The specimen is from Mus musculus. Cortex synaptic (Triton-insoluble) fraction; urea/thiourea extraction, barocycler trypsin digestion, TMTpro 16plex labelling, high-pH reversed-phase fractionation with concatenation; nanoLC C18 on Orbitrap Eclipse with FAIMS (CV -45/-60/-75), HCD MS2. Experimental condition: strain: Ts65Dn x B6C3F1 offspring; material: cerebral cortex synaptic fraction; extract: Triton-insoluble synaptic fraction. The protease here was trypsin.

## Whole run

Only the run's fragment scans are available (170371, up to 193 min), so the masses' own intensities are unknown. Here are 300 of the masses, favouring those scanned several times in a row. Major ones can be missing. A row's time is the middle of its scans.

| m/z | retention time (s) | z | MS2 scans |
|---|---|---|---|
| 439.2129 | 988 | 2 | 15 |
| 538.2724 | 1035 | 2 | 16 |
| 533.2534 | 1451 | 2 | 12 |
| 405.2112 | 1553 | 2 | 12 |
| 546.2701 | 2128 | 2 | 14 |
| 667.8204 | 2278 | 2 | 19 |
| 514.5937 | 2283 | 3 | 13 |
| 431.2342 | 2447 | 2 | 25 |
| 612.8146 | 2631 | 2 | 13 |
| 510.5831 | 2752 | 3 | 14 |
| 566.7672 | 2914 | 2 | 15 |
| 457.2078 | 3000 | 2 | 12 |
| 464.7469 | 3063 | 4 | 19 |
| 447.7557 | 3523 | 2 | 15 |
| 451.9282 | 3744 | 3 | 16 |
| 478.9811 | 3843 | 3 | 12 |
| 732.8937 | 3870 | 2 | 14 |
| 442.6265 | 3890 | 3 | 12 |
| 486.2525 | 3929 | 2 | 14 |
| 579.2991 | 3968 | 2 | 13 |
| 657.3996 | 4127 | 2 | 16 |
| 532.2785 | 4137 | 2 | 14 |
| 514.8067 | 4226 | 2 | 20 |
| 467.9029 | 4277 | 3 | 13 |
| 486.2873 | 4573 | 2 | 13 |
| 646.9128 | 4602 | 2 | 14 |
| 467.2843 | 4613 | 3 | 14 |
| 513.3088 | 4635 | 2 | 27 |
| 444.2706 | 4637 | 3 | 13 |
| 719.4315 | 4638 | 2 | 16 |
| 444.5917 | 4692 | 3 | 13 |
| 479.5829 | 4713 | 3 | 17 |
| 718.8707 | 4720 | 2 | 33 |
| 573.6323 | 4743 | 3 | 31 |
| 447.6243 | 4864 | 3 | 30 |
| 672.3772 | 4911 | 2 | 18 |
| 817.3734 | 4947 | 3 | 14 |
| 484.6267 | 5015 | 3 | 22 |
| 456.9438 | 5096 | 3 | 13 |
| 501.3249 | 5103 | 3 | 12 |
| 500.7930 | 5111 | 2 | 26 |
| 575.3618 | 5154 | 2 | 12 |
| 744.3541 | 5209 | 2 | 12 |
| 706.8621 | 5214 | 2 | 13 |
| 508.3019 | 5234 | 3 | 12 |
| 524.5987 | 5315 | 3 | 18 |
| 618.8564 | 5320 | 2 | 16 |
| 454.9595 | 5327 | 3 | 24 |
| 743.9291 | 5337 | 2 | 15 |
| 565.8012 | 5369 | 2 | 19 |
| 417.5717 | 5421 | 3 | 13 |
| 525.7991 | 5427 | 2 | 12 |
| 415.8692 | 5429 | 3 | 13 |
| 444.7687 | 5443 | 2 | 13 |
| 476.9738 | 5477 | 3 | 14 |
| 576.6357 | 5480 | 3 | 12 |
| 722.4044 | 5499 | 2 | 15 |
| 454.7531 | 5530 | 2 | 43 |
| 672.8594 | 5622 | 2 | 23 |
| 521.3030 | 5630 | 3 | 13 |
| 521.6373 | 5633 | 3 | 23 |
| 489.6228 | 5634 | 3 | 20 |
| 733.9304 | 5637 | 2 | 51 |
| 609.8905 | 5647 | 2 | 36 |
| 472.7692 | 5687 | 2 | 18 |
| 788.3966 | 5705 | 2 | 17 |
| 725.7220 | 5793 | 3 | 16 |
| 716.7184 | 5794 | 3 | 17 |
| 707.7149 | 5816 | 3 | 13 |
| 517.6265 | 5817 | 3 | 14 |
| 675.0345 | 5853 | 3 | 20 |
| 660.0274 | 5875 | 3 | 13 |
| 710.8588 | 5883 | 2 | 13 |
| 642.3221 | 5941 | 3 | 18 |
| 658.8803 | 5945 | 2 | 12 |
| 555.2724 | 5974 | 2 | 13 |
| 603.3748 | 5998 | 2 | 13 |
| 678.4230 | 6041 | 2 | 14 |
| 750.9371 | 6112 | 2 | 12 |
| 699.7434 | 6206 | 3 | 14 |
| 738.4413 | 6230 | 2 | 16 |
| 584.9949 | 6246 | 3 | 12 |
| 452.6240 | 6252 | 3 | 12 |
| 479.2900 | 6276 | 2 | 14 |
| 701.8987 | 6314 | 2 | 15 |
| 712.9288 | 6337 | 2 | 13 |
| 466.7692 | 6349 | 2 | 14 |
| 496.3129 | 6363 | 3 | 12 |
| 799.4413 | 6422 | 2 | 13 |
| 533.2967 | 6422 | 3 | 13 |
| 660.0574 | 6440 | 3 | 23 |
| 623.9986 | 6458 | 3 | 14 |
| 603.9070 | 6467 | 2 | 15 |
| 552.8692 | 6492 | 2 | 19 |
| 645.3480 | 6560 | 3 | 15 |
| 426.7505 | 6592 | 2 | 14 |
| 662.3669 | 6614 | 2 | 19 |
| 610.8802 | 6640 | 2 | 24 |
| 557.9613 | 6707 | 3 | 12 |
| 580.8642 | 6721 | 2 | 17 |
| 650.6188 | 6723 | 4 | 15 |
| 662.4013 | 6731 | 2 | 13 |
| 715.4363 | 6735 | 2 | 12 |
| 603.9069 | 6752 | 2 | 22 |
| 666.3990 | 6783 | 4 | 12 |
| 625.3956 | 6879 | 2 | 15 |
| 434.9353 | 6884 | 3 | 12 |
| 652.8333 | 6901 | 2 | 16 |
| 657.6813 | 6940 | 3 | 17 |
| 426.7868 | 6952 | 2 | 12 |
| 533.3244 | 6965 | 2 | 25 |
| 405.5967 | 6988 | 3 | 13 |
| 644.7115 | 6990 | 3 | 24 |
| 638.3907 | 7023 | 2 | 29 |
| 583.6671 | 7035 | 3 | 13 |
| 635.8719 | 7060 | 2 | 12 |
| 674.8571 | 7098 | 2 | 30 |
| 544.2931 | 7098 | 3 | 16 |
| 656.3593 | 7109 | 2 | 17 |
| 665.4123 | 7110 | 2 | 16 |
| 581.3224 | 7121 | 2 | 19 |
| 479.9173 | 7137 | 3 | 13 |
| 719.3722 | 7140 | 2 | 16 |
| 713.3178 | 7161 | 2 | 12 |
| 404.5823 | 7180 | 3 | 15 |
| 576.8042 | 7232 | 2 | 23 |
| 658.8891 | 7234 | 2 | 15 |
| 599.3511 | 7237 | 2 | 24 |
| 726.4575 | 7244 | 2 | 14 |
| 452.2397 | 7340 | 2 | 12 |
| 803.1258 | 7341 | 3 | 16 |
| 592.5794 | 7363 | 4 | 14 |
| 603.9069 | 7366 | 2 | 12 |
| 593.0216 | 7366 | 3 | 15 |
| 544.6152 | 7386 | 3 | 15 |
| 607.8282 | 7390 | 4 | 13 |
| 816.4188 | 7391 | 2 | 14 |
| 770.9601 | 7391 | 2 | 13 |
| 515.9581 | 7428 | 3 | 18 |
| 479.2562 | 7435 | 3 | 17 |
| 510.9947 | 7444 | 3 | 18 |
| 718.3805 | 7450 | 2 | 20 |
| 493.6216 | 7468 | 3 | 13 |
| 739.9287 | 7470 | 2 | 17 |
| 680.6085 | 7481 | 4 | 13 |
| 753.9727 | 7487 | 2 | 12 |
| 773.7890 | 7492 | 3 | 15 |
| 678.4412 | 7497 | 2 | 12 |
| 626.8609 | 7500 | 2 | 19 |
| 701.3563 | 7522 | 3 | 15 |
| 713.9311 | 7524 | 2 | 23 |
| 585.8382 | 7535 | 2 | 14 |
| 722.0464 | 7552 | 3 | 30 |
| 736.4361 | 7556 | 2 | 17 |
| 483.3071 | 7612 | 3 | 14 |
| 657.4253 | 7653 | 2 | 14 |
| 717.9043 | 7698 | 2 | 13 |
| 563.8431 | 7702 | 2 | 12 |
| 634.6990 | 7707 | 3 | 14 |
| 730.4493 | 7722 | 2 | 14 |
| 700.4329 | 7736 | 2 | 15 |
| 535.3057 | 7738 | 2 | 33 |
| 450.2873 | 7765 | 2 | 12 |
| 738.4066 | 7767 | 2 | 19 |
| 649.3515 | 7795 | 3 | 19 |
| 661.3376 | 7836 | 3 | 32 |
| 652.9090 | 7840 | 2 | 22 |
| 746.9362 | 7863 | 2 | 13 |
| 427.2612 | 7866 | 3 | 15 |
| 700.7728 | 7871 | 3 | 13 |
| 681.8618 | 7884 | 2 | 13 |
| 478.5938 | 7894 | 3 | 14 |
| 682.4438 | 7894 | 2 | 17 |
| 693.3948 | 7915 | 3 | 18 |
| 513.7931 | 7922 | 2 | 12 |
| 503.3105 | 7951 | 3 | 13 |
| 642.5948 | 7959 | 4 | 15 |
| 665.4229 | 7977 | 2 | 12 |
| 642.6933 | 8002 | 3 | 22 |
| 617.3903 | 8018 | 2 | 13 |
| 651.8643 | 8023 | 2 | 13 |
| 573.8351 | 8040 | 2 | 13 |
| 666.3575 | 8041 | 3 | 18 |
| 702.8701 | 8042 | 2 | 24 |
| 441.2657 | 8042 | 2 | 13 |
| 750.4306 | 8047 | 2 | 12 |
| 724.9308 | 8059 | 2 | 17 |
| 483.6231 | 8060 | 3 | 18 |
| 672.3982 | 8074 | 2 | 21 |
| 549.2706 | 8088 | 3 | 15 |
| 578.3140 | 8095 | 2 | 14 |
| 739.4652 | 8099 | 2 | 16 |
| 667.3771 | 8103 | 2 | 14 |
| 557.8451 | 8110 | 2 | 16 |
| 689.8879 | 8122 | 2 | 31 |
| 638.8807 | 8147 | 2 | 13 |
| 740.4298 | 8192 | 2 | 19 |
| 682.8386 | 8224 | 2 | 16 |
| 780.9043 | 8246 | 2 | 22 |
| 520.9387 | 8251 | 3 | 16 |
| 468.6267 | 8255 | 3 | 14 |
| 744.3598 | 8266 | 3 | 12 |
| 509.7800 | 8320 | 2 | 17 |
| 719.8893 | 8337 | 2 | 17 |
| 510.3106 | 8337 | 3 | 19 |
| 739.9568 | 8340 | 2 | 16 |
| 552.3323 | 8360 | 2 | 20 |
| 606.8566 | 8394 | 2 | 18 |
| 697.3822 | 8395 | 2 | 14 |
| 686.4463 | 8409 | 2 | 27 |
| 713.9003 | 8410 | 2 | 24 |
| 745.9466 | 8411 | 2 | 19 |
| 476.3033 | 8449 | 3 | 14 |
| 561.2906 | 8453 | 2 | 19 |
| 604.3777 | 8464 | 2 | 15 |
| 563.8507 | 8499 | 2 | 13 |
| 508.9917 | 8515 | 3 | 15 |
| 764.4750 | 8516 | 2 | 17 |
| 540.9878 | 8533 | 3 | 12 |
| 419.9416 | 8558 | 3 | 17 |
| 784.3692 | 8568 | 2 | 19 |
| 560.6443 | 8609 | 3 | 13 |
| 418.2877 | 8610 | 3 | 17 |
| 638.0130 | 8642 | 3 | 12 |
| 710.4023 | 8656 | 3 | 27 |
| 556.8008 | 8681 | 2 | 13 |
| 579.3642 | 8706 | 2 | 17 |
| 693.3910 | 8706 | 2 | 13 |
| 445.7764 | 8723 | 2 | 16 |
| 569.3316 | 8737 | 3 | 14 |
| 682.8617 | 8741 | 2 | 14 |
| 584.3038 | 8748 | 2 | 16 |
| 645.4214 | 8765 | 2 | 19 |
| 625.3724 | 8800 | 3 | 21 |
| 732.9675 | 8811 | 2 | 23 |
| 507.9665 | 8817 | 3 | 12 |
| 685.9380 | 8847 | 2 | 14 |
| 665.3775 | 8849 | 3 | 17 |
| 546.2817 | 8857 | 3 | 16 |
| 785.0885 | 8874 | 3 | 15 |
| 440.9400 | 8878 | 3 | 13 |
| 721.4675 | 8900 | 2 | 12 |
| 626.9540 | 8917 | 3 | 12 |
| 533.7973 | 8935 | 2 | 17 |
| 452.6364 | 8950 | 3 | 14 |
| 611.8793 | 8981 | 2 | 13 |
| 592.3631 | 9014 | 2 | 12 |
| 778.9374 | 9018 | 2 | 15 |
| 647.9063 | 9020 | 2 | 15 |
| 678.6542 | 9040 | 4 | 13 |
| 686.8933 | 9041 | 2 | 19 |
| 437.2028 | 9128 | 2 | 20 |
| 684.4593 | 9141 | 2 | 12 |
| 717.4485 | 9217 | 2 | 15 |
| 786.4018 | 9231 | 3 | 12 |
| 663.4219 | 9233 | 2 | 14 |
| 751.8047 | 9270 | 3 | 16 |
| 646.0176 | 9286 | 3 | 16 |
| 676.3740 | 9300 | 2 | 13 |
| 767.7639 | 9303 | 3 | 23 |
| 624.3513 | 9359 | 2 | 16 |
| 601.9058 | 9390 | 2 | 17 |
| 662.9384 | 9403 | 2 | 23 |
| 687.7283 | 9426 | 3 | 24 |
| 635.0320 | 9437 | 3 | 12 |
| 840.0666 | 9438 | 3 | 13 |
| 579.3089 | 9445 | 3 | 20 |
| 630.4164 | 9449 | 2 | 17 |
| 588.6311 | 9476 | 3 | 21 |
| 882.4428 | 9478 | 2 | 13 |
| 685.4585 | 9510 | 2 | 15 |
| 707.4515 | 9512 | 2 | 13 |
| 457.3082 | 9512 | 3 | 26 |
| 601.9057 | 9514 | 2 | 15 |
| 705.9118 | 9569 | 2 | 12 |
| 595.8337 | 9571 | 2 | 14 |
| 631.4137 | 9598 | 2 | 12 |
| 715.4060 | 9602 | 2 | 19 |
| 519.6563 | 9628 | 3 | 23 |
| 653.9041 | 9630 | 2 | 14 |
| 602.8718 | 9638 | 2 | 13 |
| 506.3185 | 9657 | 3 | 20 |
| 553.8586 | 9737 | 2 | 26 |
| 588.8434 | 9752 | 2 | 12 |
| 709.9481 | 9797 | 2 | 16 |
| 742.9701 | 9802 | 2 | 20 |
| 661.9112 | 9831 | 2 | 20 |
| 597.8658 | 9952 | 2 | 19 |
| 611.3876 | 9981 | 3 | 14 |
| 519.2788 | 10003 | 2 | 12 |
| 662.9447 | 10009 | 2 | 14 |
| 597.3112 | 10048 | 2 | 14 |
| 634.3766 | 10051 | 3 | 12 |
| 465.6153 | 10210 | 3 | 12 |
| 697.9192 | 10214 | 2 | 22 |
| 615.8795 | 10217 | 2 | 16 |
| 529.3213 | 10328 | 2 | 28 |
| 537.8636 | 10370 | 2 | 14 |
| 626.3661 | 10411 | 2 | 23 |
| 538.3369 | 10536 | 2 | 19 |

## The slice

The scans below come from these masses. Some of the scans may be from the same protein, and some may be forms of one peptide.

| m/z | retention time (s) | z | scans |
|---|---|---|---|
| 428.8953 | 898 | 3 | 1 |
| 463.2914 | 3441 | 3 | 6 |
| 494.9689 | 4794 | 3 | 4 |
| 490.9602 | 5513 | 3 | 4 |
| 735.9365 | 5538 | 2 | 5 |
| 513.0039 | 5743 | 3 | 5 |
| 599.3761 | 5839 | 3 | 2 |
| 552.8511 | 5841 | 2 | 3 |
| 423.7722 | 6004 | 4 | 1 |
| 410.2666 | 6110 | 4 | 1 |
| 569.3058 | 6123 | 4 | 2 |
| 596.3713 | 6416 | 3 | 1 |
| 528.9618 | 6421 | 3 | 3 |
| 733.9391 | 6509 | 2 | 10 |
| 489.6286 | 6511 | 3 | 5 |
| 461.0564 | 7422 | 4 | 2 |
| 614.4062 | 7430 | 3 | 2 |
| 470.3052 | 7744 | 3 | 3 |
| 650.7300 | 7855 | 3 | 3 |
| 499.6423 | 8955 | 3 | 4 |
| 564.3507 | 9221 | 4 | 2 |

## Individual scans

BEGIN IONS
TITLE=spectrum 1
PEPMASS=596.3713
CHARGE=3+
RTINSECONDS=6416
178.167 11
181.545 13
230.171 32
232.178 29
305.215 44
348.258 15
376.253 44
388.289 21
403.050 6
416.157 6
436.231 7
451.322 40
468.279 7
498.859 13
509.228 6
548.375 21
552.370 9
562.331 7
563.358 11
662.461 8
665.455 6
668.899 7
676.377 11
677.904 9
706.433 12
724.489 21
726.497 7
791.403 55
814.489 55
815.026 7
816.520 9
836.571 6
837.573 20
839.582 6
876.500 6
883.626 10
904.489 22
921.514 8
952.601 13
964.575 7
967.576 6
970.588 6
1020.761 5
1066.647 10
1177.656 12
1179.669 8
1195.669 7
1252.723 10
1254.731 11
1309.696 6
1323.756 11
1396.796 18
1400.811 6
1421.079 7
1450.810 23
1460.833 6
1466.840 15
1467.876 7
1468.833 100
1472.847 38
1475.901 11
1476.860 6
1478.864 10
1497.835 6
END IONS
Call: [+304.2071]-AWNDIK[+304.2071]K[+304.2071] [firm]
From: Large ribosomal subunit protein uL4 (Rpl4, Q9D8E6)
Labelled peaks: 791.403 -> b4, 376.253 -> b1, 305.215 -> intact tag, 451.322 -> y1, 904.489 -> b5, 348.258 -> a1, 498.859 -> y3 2+, 706.433 -> y6 2+, 676.377 -> b3, 883.626 -> y2, 562.331 -> b2, 668.899 -> b6 2+, 416.157 -> WND internal

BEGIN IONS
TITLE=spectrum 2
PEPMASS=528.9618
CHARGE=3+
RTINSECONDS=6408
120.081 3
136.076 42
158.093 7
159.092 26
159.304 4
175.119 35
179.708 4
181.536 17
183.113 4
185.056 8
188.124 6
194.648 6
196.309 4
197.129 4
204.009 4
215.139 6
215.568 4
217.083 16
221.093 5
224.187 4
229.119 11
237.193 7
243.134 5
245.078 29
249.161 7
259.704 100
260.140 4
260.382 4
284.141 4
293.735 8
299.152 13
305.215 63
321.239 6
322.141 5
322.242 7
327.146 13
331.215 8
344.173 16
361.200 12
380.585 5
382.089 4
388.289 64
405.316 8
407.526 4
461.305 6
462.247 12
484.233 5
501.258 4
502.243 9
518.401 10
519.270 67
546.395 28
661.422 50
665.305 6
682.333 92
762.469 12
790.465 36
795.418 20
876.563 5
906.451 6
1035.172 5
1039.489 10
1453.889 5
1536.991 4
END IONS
Call: K[+304.2071]LDELYGTWR [firm]
From: Large ribosomal subunit protein uL4 (Rpl4, Q9D8E6)
Labelled peaks: 682.333 -> y5, 519.270 -> y4, 305.215 -> intact tag, 661.422 -> b3, 136.076 -> imm. Y, 790.465 -> b4, 175.119 -> y1, 245.078 -> DE internal, 546.395 -> b2, 159.092 -> imm. W, 795.418 -> y6, 344.173 -> y2-NH3, 217.083 -> DE-CO internal, 762.469 -> a4, 462.247 -> y3, 361.200 -> y2, 229.119 -> LD internal, 1039.489 -> y8, 518.401 -> a2, 502.243 -> y4-NH3, 405.316 -> a1, 331.215 -> b3 2+, 158.093 -> y1-NH3, 215.139 -> EL-CO internal, 906.451 -> y7-H2O, 665.305 -> y5-NH3, 221.093 -> YG internal, 322.141 -> YGT internal, 243.134 -> EL internal, 501.258 -> y4-H2O, 260.140 -> y4 2+

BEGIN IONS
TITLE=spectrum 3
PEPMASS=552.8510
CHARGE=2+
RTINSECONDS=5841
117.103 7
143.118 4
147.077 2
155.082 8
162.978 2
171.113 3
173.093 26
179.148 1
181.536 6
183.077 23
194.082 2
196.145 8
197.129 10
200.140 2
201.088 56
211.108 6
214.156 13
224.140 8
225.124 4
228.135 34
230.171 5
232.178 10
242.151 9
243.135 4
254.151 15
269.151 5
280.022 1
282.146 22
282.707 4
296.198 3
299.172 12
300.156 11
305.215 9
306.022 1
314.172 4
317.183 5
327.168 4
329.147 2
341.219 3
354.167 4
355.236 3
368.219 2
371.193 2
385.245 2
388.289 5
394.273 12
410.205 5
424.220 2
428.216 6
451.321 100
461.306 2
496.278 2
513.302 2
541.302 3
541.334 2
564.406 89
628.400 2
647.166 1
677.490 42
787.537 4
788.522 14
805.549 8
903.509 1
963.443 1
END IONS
Call: EAVQLLK[+304.2071] [firm]
From: Large ribosomal subunit protein uL4 (Rpl4, Q9D8E6)
Labelled peaks: 451.321 -> y1, 564.406 -> y2, 201.088 -> b2, 677.490 -> y3, 228.135 -> VQ internal, 173.093 -> a2, 183.077 -> b2-H2O, 282.146 -> b3-H2O, 788.522 -> y4-NH3, 214.156 -> QL-CO internal, 299.172 -> AVQ internal, 300.156 -> b3, 242.151 -> QL internal, 305.215 -> intact tag, 805.549 -> y4, 428.216 -> b4, 410.205 -> b4-H2O, 787.537 -> y4-H2O, 143.118 -> AV-CO internal, 341.219 -> VQL internal, 171.113 -> AV internal, 355.236 -> QLL internal, 541.302 -> b5, 513.302 -> a5, 200.140 -> VQ-CO internal

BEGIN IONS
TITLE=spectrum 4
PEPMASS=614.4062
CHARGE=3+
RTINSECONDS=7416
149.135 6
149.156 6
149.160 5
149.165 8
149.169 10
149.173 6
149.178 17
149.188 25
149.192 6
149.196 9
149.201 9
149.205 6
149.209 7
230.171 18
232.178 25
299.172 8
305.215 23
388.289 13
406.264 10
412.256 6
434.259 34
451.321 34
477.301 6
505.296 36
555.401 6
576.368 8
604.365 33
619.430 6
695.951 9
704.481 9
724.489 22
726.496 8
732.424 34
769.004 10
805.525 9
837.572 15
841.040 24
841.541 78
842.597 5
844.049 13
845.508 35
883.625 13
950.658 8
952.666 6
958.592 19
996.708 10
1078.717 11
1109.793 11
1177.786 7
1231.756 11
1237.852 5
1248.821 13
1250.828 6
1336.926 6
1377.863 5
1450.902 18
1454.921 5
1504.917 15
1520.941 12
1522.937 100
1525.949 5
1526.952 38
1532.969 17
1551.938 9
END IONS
Call: [+304.2071]-EAVQLLK[+304.2071]K[+304.2071] [firm]
From: Large ribosomal subunit protein uL4 (Rpl4, Q9D8E6)
Labelled peaks: 505.296 -> b2, 845.508 -> b5, 434.259 -> b1, 451.321 -> y1, 732.424 -> b4, 604.365 -> b3, 305.215 -> intact tag, 958.592 -> b6, 883.625 -> y2, 1109.793 -> y4, 406.264 -> a1, 996.708 -> y3, 695.951 -> b7 2+, 704.481 -> y7 2+, 576.368 -> a3, 299.172 -> AVQ internal, 1336.926 -> y6, 555.401 -> y4 2+, 477.301 -> a2, 619.430 -> y5 2+, 412.256 -> AVQL internal, 1237.852 -> y5

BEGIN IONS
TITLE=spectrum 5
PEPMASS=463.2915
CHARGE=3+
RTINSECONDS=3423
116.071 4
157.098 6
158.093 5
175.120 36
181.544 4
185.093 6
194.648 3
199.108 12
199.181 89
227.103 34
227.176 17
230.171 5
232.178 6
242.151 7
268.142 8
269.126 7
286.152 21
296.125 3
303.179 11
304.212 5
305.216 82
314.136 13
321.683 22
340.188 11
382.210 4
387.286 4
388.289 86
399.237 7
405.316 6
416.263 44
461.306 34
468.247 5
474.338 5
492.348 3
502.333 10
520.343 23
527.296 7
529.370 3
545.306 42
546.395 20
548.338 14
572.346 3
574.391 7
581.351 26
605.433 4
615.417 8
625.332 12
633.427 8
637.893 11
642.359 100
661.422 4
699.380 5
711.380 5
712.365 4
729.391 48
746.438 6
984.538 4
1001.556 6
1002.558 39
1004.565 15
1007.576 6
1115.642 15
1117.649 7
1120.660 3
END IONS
Call: ILK[+304.2071]SPEIQR [firm]
From: Large ribosomal subunit protein uL4 (Rpl4, Q9D8E6)
Labelled peaks: 642.359 -> y5, 199.181 -> a2, 305.216 -> intact tag, 729.391 -> y6, 416.263 -> y3, 545.306 -> y4, 175.120 -> y1, 227.103 -> PE internal, 581.351 -> y7 2+, 520.343 -> K[+304.2071]S internal, 321.683 -> y5 2+, 286.152 -> y2-NH3, 546.395 -> LK[+304.2071] internal, 227.176 -> b2, 314.136 -> SPE internal, 199.108 -> PE-CO internal, 625.332 -> y5-NH3, 303.179 -> y2, 340.188 -> PEI internal, 637.893 -> y8 2+, 502.333 -> K[+304.2071]S-H2O internal, 615.417 -> LK[+304.2071]S-H2O internal, 633.427 -> LK[+304.2071]S internal, 242.151 -> IQ internal, 399.237 -> y3-NH3, 527.296 -> y4-H2O, 746.438 -> K[+304.2071]SPE internal, 157.098 -> SP-CO internal, 185.093 -> SP internal, 158.093 -> y1-NH3, 468.247 -> PEIQ internal, 711.380 -> y6-H2O, 712.365 -> y6-NH3, 296.125 -> SPE-H2O internal, 572.346 -> y7-H2O 2+, 492.348 -> K[+304.2071]S-CO internal

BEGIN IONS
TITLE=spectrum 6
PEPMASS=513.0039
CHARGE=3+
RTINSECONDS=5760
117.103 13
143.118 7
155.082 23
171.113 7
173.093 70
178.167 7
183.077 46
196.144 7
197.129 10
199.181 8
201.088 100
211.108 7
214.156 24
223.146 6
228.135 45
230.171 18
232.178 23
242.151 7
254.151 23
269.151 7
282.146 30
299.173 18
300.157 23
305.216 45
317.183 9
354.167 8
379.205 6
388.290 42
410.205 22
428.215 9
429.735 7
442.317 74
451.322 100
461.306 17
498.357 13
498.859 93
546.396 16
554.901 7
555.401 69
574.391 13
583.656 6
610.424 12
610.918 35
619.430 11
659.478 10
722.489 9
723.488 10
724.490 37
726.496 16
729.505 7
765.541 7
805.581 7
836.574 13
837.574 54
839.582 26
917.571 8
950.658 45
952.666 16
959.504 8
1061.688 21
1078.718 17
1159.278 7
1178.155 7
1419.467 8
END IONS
Relative to scan 4, this peptide measures about 304.21 Da lighter. Shared peaks include scan 4's y1, y4 2+ and y5 2+. Moved by the same mass: scan 4's b2 to 201.088, b3 to 300.157, b4 to 428.215.
Call: EAVQLLK[+304.2071]K[+304.2071] [firm]
From: Large ribosomal subunit protein uL4 (Rpl4, Q9D8E6)
Labelled peaks: 201.088 -> b2, 451.322 -> y1, 498.859 -> y3 2+, 442.317 -> y2 2+, 173.093 -> a2, 555.401 -> y4 2+, 183.077 -> b2-H2O, 228.135 -> VQ internal, 305.216 -> intact tag, 610.918 -> y5-NH3 2+, 282.146 -> b3-H2O, 214.156 -> QL-CO internal, 300.157 -> b3, 410.205 -> b4-H2O, 299.173 -> AVQ internal, 546.396 -> LK[+304.2071] internal, 619.430 -> y5 2+, 659.478 -> LLK[+304.2071] internal, 428.215 -> b4, 242.151 -> QL internal, 171.113 -> AV internal, 143.118 -> AV-CO internal

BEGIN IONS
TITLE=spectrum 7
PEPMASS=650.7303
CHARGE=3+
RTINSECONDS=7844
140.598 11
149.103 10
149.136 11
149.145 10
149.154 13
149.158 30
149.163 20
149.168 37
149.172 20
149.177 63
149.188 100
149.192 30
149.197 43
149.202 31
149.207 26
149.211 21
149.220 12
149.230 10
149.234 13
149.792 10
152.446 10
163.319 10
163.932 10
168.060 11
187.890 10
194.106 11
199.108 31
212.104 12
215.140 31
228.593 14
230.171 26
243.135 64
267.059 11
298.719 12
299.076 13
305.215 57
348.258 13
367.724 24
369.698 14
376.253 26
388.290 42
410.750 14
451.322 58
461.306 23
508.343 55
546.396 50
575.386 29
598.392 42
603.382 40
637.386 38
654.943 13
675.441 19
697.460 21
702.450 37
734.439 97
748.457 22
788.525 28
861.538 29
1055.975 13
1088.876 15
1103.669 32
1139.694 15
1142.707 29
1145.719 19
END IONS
Call: IEIK[+304.2071]LSDIPEGK[+304.2071] [firm]
From: Cytochrome b-c1 complex subunit Rieske, mitochondrial (Uqcrfs1, Q9CR68)
Labelled peaks: 734.439 -> y4, 243.135 -> b2, 451.322 -> y1, 305.215 -> intact tag, 508.343 -> y2, 637.386 -> y3, 1103.669 -> b7, 215.140 -> a2, 788.525 -> b4, 367.724 -> y4 2+, 748.457 -> K[+304.2071]LSD internal, 675.441 -> EIK[+304.2071] internal

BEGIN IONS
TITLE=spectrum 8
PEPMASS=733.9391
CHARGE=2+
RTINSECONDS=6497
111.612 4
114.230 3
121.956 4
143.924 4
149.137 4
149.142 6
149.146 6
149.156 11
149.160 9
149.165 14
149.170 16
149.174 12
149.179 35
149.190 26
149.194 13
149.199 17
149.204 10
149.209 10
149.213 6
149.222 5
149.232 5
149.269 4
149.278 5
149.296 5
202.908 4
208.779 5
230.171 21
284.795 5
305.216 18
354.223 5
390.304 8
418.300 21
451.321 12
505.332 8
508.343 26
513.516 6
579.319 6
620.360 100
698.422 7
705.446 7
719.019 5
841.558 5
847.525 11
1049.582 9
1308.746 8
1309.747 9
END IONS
Relative to scan 7, the neutral mass is about 483.31 Da lighter. Recurring here: scan 7's y1 and y2. Moved by the same mass: scan 7's b7 to 620.360 (b3 here).
Call: [+304.2071]-LSDIPEGK[+304.2071] [good]
From: Cytochrome b-c1 complex subunit Rieske, mitochondrial (Uqcrfs1, Q9CR68)
Labelled peaks: 620.360 -> b3, 508.343 -> y2, 418.300 -> b1, 305.216 -> intact tag, 451.321 -> y1, 847.525 -> y5, 1049.582 -> y7, 390.304 -> a1, 505.332 -> b2

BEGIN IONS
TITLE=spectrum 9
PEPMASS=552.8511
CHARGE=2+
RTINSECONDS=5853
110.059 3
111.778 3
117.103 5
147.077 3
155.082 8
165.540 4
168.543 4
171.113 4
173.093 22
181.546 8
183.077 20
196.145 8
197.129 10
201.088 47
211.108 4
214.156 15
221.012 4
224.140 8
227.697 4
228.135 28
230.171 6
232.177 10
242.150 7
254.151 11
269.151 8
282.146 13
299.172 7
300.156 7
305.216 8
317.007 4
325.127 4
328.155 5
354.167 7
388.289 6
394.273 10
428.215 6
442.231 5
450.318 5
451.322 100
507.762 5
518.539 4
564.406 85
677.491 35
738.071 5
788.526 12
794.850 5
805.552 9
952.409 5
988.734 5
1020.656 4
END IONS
Same precursor as scan 3 and at about the same time. Recurring here: scan 3's b2, b3, b4, y1, y2, y3 and y4.
Call: EAVQLLK[+304.2071] [firm]
From: Large ribosomal subunit protein uL4 (Rpl4, Q9D8E6)
Labelled peaks: 451.322 -> y1, 564.406 -> y2, 201.088 -> b2, 677.491 -> y3, 228.135 -> VQ internal, 173.093 -> a2, 183.077 -> b2-H2O, 214.156 -> QL-CO internal, 282.146 -> b3-H2O, 788.526 -> y4-NH3, 805.552 -> y4, 305.216 -> intact tag, 300.156 -> b3, 242.150 -> QL internal, 299.172 -> AVQ internal, 428.215 -> b4, 171.113 -> AV internal

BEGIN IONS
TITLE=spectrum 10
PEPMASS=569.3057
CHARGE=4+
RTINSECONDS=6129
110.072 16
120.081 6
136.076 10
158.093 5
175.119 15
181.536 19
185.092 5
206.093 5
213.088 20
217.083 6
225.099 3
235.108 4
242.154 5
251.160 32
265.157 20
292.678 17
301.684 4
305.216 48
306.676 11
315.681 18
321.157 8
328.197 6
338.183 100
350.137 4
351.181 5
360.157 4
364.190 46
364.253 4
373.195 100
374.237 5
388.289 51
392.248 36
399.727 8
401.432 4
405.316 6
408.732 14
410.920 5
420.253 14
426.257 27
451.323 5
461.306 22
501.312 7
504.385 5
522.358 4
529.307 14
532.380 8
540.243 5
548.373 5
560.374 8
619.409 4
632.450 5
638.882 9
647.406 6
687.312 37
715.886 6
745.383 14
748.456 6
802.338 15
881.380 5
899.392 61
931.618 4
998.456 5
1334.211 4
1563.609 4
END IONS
Call: [+304.2071]-SHTDVK[+304.2071]VPDFSDYR [firm]
From: Cytochrome b-c1 complex subunit Rieske, mitochondrial (Uqcrfs1, Q9CR68)
Labelled peaks: 373.195 -> b4 2+, 338.183 -> y2, 899.392 -> y7, 305.216 -> intact tag, 364.190 -> b4-H2O 2+, 687.312 -> y5, 392.248 -> b1, 426.257 -> b6 3+, 265.157 -> b2 2+, 213.088 -> PD internal, 315.681 -> b3 2+, 110.072 -> imm. H, 802.338 -> y6, 175.119 -> y1, 745.383 -> b4, 529.307 -> b2, 306.676 -> b3-H2O 2+, 136.076 -> imm. Y, 638.882 -> b6 2+, 532.380 -> VK[+304.2071] internal, 321.157 -> y2-NH3, 501.312 -> a2, 647.406 -> DVK[+304.2071] internal, 748.456 -> TDVK[+304.2071] internal, 217.083 -> TD internal, 120.081 -> imm. F, 715.886 -> y9 2+, 998.456 -> y8, 540.243 -> y4, 185.092 -> PD-CO internal, 158.093 -> y1-NH3, 504.385 -> VK[+304.2071]-CO internal, 881.380 -> y7-H2O, 364.253 -> a1, 360.157 -> PDF internal, 350.137 -> DFS internal, 235.108 -> FS internal

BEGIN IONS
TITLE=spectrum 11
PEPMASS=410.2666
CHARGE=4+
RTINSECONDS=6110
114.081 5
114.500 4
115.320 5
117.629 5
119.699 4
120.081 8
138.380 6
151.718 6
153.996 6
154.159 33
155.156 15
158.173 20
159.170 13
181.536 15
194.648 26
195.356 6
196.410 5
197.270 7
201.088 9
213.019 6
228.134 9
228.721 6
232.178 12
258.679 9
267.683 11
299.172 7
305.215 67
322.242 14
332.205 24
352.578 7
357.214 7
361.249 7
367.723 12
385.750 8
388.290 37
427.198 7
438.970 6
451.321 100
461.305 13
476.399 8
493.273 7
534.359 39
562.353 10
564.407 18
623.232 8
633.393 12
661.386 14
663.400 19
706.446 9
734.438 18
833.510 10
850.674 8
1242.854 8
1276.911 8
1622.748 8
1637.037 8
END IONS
Against scan 9, this peptide measures about 533.35 Da heavier. Recurring here: that scan's y1 and y2. Shifted by that mass: scan 9's b2 to 734.438 (b4 here), b3 to 833.510 (b5 here).
Call: TK[+304.2071]EAVQLLK[+304.2071] [firm]
From: Large ribosomal subunit protein uL4 (Rpl4, Q9D8E6)
Labelled peaks: 451.321 -> y1, 305.215 -> intact tag, 534.359 -> b2, 332.205 -> b3 2+, 663.400 -> b3, 734.438 -> b4, 564.407 -> y2, 633.393 -> K[+304.2071]EA internal, 367.723 -> b4 2+, 267.683 -> b2 2+, 833.510 -> b5, 258.679 -> b2-H2O 2+, 706.446 -> a4, 299.172 -> AVQ internal

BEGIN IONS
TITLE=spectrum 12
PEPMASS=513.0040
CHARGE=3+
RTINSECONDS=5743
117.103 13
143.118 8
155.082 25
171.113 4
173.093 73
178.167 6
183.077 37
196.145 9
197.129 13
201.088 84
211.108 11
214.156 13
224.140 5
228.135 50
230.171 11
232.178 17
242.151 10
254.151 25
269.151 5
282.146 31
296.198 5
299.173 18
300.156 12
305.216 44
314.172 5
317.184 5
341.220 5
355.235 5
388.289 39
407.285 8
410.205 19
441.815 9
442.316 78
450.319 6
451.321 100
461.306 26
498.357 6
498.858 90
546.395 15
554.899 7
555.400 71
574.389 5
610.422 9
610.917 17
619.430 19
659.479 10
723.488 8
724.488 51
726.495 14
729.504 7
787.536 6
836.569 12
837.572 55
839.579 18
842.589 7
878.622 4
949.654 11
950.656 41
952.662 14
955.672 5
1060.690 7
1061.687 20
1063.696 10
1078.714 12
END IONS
The same precursor as scan 6 and at about the same time. The peaks in common include scan 6's b2, b3, y1, y2 2+, y3 2+, y4 2+ and y5 2+.
Call: EAVQLLK[+304.2071]K[+304.2071] [firm]
From: Large ribosomal subunit protein uL4 (Rpl4, Q9D8E6)
Labelled peaks: 451.321 -> y1, 498.858 -> y3 2+, 201.088 -> b2, 442.316 -> y2 2+, 173.093 -> a2, 555.400 -> y4 2+, 228.135 -> VQ internal, 305.216 -> intact tag, 183.077 -> b2-H2O, 282.146 -> b3-H2O, 619.430 -> y5 2+, 410.205 -> b4-H2O, 299.173 -> AVQ internal, 610.917 -> y5-NH3 2+, 546.395 -> LK[+304.2071] internal, 214.156 -> QL-CO internal, 300.156 -> b3, 242.151 -> QL internal, 659.479 -> LLK[+304.2071] internal, 143.118 -> AV-CO internal, 787.536 -> QLLK[+304.2071] internal, 341.220 -> VQL internal, 355.235 -> QLL internal, 171.113 -> AV internal

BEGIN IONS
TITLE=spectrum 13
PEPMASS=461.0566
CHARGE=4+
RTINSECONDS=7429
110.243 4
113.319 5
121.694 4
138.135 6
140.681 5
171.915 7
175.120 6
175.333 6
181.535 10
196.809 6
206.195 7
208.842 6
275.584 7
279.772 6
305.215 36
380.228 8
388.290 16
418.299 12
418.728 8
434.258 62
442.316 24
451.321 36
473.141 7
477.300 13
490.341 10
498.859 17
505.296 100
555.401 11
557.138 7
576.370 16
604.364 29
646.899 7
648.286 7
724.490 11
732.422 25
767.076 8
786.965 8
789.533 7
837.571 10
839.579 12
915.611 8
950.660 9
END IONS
Same neutral mass as scan 4, at another charge and at about the same time. Recurring here: that scan's b1, b2, b3, b4, y1 and y4 2+.
Call: [+304.2071]-EAVQLLK[+304.2071]K[+304.2071] [firm]
From: Large ribosomal subunit protein uL4 (Rpl4, Q9D8E6)
Labelled peaks: 505.296 -> b2, 434.258 -> b1, 305.215 -> intact tag, 451.321 -> y1, 604.364 -> b3, 732.422 -> b4, 442.316 -> y2 2+, 498.859 -> y3 2+, 576.370 -> a3, 477.300 -> a2, 555.401 -> y4 2+, 490.341 -> y3-NH3 2+

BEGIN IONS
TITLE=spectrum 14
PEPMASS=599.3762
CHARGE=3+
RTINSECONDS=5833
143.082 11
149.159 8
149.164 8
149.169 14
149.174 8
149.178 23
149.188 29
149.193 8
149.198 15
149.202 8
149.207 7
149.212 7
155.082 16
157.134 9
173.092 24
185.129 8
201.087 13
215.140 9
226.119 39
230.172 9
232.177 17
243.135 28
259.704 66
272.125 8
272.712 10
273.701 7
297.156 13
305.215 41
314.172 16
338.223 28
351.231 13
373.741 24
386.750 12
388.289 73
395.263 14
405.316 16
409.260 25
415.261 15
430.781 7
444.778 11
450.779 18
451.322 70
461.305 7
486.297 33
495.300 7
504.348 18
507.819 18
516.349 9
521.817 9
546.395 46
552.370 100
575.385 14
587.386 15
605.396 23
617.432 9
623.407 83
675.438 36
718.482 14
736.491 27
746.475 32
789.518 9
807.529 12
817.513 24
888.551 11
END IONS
Call: K[+304.2071]LEAAATALATK[+304.2071] [good]
From: Large ribosomal subunit protein uL4 (Rpl4, Q9D8E6)
Labelled peaks: 552.370 -> y2, 623.407 -> y3, 451.322 -> y1, 546.395 -> b2, 305.215 -> intact tag, 675.438 -> b3, 486.297 -> b7-H2O 2+, 746.475 -> b4, 243.135 -> LE internal, 338.223 -> b3 2+, 736.491 -> y4, 409.260 -> b5 2+, 373.741 -> b4 2+, 817.513 -> b5, 173.092 -> AT internal, 605.396 -> y3-H2O, 155.082 -> AT-H2O internal, 405.316 -> a1, 314.172 -> LEA internal, 718.482 -> y4-H2O, 395.263 -> y5-H2O 2+, 201.087 -> EA internal, 807.529 -> y5, 444.778 -> b6 2+, 143.082 -> AA internal, 888.551 -> b6, 157.134 -> AL-CO internal, 789.518 -> y5-H2O, 215.140 -> LE-CO internal, 521.817 -> b8-H2O 2+, 185.129 -> AL internal, 272.125 -> EAA internal, 273.701 -> b2 2+, 495.300 -> b7 2+

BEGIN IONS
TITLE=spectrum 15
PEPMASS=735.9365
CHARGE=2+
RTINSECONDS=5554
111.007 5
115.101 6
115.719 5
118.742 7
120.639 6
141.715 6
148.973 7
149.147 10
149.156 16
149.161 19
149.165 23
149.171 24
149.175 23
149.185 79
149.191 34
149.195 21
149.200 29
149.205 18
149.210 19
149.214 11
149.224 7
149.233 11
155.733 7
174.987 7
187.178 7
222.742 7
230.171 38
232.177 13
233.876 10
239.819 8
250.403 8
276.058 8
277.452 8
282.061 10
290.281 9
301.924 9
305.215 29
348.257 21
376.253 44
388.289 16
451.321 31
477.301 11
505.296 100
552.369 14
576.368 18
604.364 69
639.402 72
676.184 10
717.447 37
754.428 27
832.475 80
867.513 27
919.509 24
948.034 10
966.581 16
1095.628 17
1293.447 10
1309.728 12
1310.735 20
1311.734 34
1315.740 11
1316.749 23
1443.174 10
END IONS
Call: [+304.2071]-AEVLDSTK[+304.2071] [firm]
From: Cytochrome b-c1 complex subunit Rieske, mitochondrial (Uqcrfs1, Q9CR68)
Labelled peaks: 505.296 -> b2, 832.475 -> b5, 639.402 -> y3, 604.364 -> b3, 376.253 -> b1, 717.447 -> b4, 451.321 -> y1, 305.215 -> intact tag, 867.513 -> y5, 754.428 -> y4, 919.509 -> b6, 348.257 -> a1, 576.368 -> a3, 1095.628 -> y7, 966.581 -> y6, 552.369 -> y2, 477.301 -> a2

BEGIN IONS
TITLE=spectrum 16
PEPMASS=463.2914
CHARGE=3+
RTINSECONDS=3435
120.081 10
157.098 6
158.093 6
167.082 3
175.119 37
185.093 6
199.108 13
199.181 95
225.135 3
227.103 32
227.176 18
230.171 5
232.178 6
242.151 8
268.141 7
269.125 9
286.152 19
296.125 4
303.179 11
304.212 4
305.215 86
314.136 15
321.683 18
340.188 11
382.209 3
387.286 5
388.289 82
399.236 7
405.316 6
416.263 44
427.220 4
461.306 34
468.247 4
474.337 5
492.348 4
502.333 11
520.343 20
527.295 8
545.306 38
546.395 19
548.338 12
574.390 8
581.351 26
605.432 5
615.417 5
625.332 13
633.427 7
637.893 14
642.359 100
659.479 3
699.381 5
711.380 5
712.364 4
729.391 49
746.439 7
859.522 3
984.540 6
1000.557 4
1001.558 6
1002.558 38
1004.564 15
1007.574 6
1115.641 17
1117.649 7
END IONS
Same precursor as scan 5 and at about the same time. Shared peaks include that scan's y2, y3, y4, y5, y5 2+, y6, y7 2+ and y8 2+.
Call: ILK[+304.2071]SPEIQR [firm]
From: Large ribosomal subunit protein uL4 (Rpl4, Q9D8E6)
Labelled peaks: 642.359 -> y5, 199.181 -> a2, 305.215 -> intact tag, 729.391 -> y6, 416.263 -> y3, 545.306 -> y4, 175.119 -> y1, 227.103 -> PE internal, 581.351 -> y7 2+, 520.343 -> K[+304.2071]S internal, 286.152 -> y2-NH3, 546.395 -> LK[+304.2071] internal, 321.683 -> y5 2+, 227.176 -> b2, 314.136 -> SPE internal, 637.893 -> y8 2+, 199.108 -> PE-CO internal, 625.332 -> y5-NH3, 303.179 -> y2, 340.188 -> PEI internal, 502.333 -> K[+304.2071]S-H2O internal, 242.151 -> IQ internal, 527.295 -> y4-H2O, 399.236 -> y3-NH3, 633.427 -> LK[+304.2071]S internal, 746.439 -> K[+304.2071]SPE internal, 157.098 -> SP-CO internal, 158.093 -> y1-NH3, 185.093 -> SP internal, 615.417 -> LK[+304.2071]S-H2O internal, 711.380 -> y6-H2O, 468.247 -> PEIQ internal, 712.364 -> y6-NH3, 427.220 -> SPEI internal, 492.348 -> K[+304.2071]S-CO internal, 296.125 -> SPE-H2O internal, 659.479 -> b3, 167.082 -> SP-H2O internal

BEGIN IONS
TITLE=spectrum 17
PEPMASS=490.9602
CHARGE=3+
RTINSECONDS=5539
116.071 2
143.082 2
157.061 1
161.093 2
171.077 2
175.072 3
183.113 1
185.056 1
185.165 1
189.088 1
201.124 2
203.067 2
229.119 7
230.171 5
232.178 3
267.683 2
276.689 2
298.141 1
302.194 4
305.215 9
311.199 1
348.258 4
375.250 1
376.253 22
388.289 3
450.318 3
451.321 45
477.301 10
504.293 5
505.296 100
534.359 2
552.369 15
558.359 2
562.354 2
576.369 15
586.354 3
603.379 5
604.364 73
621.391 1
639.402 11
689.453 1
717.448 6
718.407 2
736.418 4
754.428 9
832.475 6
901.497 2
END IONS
The same neutral mass as scan 15, at another charge and at about the same time. Recurring here: that scan's b2, b3, b4, b5, y1, y2, y3 and y4.
Call: [+304.2071]-AEVLDSTK[+304.2071] [firm]
From: Cytochrome b-c1 complex subunit Rieske, mitochondrial (Uqcrfs1, Q9CR68)
Labelled peaks: 505.296 -> b2, 604.364 -> b3, 451.321 -> y1, 376.253 -> b1, 576.369 -> a3, 552.369 -> y2, 639.402 -> y3, 477.301 -> a2, 305.215 -> intact tag, 754.428 -> y4, 229.119 -> EV internal, 717.448 -> b4, 832.475 -> b5, 348.258 -> a1, 736.418 -> y4-H2O, 586.354 -> b3-H2O, 175.072 -> DS-CO internal, 276.689 -> y2 2+, 161.093 -> ST-CO internal, 534.359 -> y2-H2O, 901.497 -> b6-H2O, 267.683 -> y2-H2O 2+, 201.124 -> EV-CO internal, 203.067 -> DS internal, 171.077 -> ST-H2O internal, 185.056 -> DS-H2O internal, 689.453 -> a4, 621.391 -> y3-H2O, 311.199 -> y3-H2O 2+, 189.088 -> ST internal

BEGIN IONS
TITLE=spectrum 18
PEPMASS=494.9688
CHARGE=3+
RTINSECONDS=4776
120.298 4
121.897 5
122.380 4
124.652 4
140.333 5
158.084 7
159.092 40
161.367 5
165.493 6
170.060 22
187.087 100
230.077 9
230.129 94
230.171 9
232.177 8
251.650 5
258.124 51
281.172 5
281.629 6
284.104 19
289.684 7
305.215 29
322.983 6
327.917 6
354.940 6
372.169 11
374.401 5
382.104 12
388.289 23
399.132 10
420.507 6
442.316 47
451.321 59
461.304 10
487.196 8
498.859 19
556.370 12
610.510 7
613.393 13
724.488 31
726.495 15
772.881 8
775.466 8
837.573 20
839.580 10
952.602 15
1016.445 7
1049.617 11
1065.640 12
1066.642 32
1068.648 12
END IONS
Against scan 1, this peptide measures about 304.21 Da lighter. The peaks in common include scan 1's y1 and y3 2+. Shifted by that mass: that scan's b2 to 258.124, b3 to 372.169, b4 to 487.196.
Call: AWNDIK[+304.2071]K[+304.2071] [firm]
From: Large ribosomal subunit protein uL4 (Rpl4, Q9D8E6)
Labelled peaks: 230.129 -> a2, 451.321 -> y1, 258.124 -> b2, 442.316 -> y2 2+, 159.092 -> imm. W, 305.215 -> intact tag, 498.859 -> y3 2+, 613.393 -> y5 2+, 556.370 -> y4 2+, 372.169 -> b3, 230.077 -> ND internal, 775.466 -> NDIK[+304.2071] internal, 487.196 -> b4

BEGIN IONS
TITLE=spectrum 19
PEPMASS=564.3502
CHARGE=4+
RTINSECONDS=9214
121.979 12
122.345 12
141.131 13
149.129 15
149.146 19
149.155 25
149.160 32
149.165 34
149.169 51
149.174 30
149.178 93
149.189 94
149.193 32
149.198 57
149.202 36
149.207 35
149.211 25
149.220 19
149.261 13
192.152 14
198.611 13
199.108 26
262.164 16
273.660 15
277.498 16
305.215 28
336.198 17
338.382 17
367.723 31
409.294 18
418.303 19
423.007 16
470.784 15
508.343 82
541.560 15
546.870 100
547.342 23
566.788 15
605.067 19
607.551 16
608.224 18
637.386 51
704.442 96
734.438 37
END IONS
Compared with scan 7, this peptide measures about 304.20 Da heavier. Recurring here: scan 7's y2, y3, y4 and y4 2+. Shifted by that mass: that scan's b2 to 547.342.
Call: [+304.2071]-IEIK[+304.2071]LSDIPEGK[+304.2071] [good]
From: Cytochrome b-c1 complex subunit Rieske, mitochondrial (Uqcrfs1, Q9CR68)
Labelled peaks: 546.870 -> b4 2+, 704.442 -> b7 2+, 508.343 -> y2, 637.386 -> y3, 734.438 -> y4, 367.723 -> y4 2+, 305.215 -> intact tag, 547.342 -> b2, 418.303 -> b1

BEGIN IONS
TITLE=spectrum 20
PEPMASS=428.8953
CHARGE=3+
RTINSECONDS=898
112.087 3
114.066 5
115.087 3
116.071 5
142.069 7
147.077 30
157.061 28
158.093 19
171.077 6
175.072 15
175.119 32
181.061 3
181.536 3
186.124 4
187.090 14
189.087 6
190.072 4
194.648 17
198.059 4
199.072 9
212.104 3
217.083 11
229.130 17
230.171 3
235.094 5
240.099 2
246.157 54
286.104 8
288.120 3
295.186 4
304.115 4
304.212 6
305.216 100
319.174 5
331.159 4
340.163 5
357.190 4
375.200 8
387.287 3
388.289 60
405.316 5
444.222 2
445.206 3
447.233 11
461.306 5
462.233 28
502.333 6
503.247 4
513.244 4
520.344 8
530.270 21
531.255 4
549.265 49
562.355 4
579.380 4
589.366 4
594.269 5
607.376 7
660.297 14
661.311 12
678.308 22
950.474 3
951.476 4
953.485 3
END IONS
Call: SSK[+304.2071]ESSEAR [firm]
From: Cytochrome b-c1 complex subunit Rieske, mitochondrial (Uqcrfs1, Q9CR68)
Labelled peaks: 305.216 -> intact tag, 246.157 -> y2, 549.265 -> y5, 175.119 -> y1, 147.077 -> a2, 157.061 -> b2-H2O, 462.233 -> y4, 678.308 -> y6, 158.093 -> y1-NH3, 229.130 -> y2-NH3, 175.072 -> b2, 660.297 -> y6-H2O, 217.083 -> ES internal, 447.233 -> b6-NH3 2+, 199.072 -> ES-H2O internal, 375.200 -> y3, 286.104 -> ESS-H2O internal, 520.344 -> SK[+304.2071] internal, 607.376 -> b3, 502.333 -> SK[+304.2071]-H2O internal, 189.087 -> ES-CO internal, 579.380 -> a3, 295.186 -> b3-H2O 2+, 357.190 -> y3-H2O, 589.366 -> b3-H2O, 562.355 -> K[+304.2071]E internal, 531.255 -> y5-H2O, 304.115 -> ESS internal, 445.206 -> y4-NH3, 112.087 -> imm. R-NH3, 288.120 -> SEA internal, 444.222 -> y4-H2O

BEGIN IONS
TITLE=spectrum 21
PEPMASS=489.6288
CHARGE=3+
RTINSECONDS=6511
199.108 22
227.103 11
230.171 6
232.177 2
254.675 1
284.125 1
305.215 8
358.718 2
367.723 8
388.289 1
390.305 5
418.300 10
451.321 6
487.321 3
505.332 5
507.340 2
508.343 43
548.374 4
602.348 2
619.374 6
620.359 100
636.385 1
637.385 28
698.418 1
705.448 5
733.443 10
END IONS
The same neutral mass as scan 8, in a different charge state and at about the same time. Recurring here: that scan's b1, b2, b3, y1 and y2.
Call: [+304.2071]-LSDIPEGK[+304.2071] [firm]
From: Cytochrome b-c1 complex subunit Rieske, mitochondrial (Uqcrfs1, Q9CR68)
Labelled peaks: 620.359 -> b3, 508.343 -> y2, 637.385 -> y3, 199.108 -> PE-CO internal, 227.103 -> PE internal, 733.443 -> b4, 418.300 -> b1, 367.723 -> y4 2+, 305.215 -> intact tag, 451.321 -> y1, 619.374 -> y3-H2O, 705.448 -> a4, 505.332 -> b2, 390.305 -> a1, 487.321 -> b2-H2O, 602.348 -> b3-H2O, 358.718 -> y4-H2O 2+, 284.125 -> PEG internal, 254.675 -> y2 2+

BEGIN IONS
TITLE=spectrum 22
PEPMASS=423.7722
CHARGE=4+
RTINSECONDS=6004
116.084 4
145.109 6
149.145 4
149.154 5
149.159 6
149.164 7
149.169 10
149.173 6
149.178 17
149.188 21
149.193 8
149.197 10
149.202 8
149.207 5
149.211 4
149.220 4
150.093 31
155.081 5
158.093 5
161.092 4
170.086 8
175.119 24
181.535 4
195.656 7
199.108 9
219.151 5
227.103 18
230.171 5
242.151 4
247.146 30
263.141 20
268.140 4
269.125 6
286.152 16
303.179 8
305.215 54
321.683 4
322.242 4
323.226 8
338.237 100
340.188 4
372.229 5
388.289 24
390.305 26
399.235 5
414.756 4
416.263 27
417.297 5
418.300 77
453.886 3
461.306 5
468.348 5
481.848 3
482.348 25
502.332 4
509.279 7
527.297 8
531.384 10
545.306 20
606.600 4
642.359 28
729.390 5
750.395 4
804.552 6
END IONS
Compared with scan 5, this peptide measures about 304.21 Da heavier. Shared peaks include that scan's y1, y2, y3, y4, y5, y5 2+ and y6. Moved by the same mass: scan 5's b2 to 531.384.
Call: [+304.2071]-ILK[+304.2071]SPEIQR [firm]
From: Large ribosomal subunit protein uL4 (Rpl4, Q9D8E6)
Labelled peaks: 418.300 -> b1, 305.215 -> intact tag, 642.359 -> y5, 416.263 -> y3, 390.305 -> a1, 482.348 -> b3 2+, 175.119 -> y1, 545.306 -> y4, 286.152 -> y2-NH3, 531.384 -> b2, 303.179 -> y2, 527.297 -> y4-H2O, 729.390 -> y6, 399.235 -> y3-NH3, 158.093 -> y1-NH3, 340.188 -> PEI internal, 321.683 -> y5 2+

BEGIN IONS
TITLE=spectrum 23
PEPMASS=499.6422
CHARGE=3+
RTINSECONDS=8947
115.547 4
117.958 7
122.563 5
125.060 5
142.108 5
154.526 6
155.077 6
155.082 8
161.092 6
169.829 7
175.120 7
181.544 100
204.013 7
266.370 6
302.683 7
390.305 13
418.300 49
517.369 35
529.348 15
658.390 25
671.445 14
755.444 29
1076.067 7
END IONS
Call: [+304.2071]-IVPGAPELLQR [firm]
From: Chronophin (Pdxp, P60487)
Labelled peaks: 418.300 -> b1, 517.369 -> b2, 755.444 -> y6, 658.390 -> y5, 529.348 -> y4, 671.445 -> b4, 390.305 -> a1, 155.082 -> PG internal, 175.120 -> y1

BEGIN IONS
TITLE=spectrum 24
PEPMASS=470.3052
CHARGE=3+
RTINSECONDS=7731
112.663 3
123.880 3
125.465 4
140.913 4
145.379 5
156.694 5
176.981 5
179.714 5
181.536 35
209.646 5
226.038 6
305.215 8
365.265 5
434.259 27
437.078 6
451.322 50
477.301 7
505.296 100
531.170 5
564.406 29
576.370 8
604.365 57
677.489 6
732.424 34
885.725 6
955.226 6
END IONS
Relative to scan 9, the neutral mass is about 304.21 Da heavier. Shared peaks include scan 9's y1, y2 and y3. Moved by the same mass: scan 9's b2 to 505.296, b3 to 604.365, b4 to 732.424.
Call: [+304.2071]-EAVQLLK[+304.2071] [firm]
From: Large ribosomal subunit protein uL4 (Rpl4, Q9D8E6)
Labelled peaks: 505.296 -> b2, 604.365 -> b3, 451.322 -> y1, 732.424 -> b4, 564.406 -> y2, 434.259 -> b1, 305.215 -> intact tag, 576.370 -> a3, 477.301 -> a2, 677.489 -> y3

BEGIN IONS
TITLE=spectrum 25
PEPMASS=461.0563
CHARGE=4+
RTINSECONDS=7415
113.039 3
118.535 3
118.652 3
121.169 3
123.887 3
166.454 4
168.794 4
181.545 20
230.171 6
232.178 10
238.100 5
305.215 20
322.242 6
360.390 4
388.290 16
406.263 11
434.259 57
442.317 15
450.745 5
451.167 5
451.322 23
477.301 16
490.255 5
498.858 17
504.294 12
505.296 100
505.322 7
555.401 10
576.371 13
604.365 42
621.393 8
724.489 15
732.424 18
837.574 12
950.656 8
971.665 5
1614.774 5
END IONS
Same neutral mass as scan 4, at another charge and at about the same time. Shared peaks include that scan's b1, b2, b3, b4, y1 and y4 2+.
Call: [+304.2071]-EAVQLLK[+304.2071]K[+304.2071] [firm]
From: Large ribosomal subunit protein uL4 (Rpl4, Q9D8E6)
Labelled peaks: 505.296 -> b2, 434.259 -> b1, 604.365 -> b3, 451.322 -> y1, 305.215 -> intact tag, 732.424 -> b4, 498.858 -> y3 2+, 477.301 -> a2, 442.317 -> y2 2+, 576.371 -> a3, 406.263 -> a1, 555.401 -> y4 2+

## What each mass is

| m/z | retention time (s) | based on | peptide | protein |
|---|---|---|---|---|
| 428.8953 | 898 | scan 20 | SSK[+304.2071]ESSEAR | Uqcrfs1 |
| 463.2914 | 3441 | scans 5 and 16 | ILK[+304.2071]SPEIQR | Rpl4 |
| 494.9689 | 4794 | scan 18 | AWNDIK[+304.2071]K[+304.2071] | Rpl4 |
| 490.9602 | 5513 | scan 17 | [+304.2071]-AEVLDSTK[+304.2071] | Uqcrfs1 |
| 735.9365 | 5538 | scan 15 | [+304.2071]-AEVLDSTK[+304.2071] | Uqcrfs1 |
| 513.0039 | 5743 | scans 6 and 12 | EAVQLLK[+304.2071]K[+304.2071] | Rpl4 |
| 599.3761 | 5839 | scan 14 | K[+304.2071]LEAAATALATK[+304.2071] | Rpl4 |
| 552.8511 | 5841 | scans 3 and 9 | EAVQLLK[+304.2071] | Rpl4 |
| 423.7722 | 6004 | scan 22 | [+304.2071]-ILK[+304.2071]SPEIQR | Rpl4 |
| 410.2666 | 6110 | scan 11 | TK[+304.2071]EAVQLLK[+304.2071] | Rpl4 |
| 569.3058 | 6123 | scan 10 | [+304.2071]-SHTDVK[+304.2071]VPDFSDYR | Uqcrfs1 |
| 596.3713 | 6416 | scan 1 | [+304.2071]-AWNDIK[+304.2071]K[+304.2071] | Rpl4 |
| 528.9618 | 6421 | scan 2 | K[+304.2071]LDELYGTWR | Rpl4 |
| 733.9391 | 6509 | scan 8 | [+304.2071]-LSDIPEGK[+304.2071] | Uqcrfs1 |
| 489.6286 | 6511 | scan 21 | [+304.2071]-LSDIPEGK[+304.2071] | Uqcrfs1 |
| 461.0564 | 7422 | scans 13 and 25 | [+304.2071]-EAVQLLK[+304.2071]K[+304.2071] | Rpl4 |
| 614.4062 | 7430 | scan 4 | [+304.2071]-EAVQLLK[+304.2071]K[+304.2071] | Rpl4 |
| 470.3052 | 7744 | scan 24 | [+304.2071]-EAVQLLK[+304.2071] | Rpl4 |
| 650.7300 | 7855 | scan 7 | IEIK[+304.2071]LSDIPEGK[+304.2071] | Uqcrfs1 |
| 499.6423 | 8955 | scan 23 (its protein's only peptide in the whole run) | [+304.2071]-IVPGAPELLQR | Pdxp (rests on one peptide) |
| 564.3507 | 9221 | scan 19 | [+304.2071]-IEIK[+304.2071]LSDIPEGK[+304.2071] | Uqcrfs1 |

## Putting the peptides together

- Scans 1, 2, 3, 4, 5, 6, 9, 11, 12, 13, 14, 16, 18, 22, 24 and 25: 7 peptides of Large ribosomal subunit protein uL4 (Rpl4, Q9D8E6). These scans cover residues 164-173, 176-182, 259-268, 292-300 and 353-364 of its 419 residues.
- Scans 7, 8, 10, 15, 17, 19, 20 and 21: 5 peptides of Cytochrome b-c1 complex subunit Rieske, mitochondrial (Uqcrfs1, Q9CR68). These scans cover residues 79-92, 94-110 and 152-163 of its 274 residues.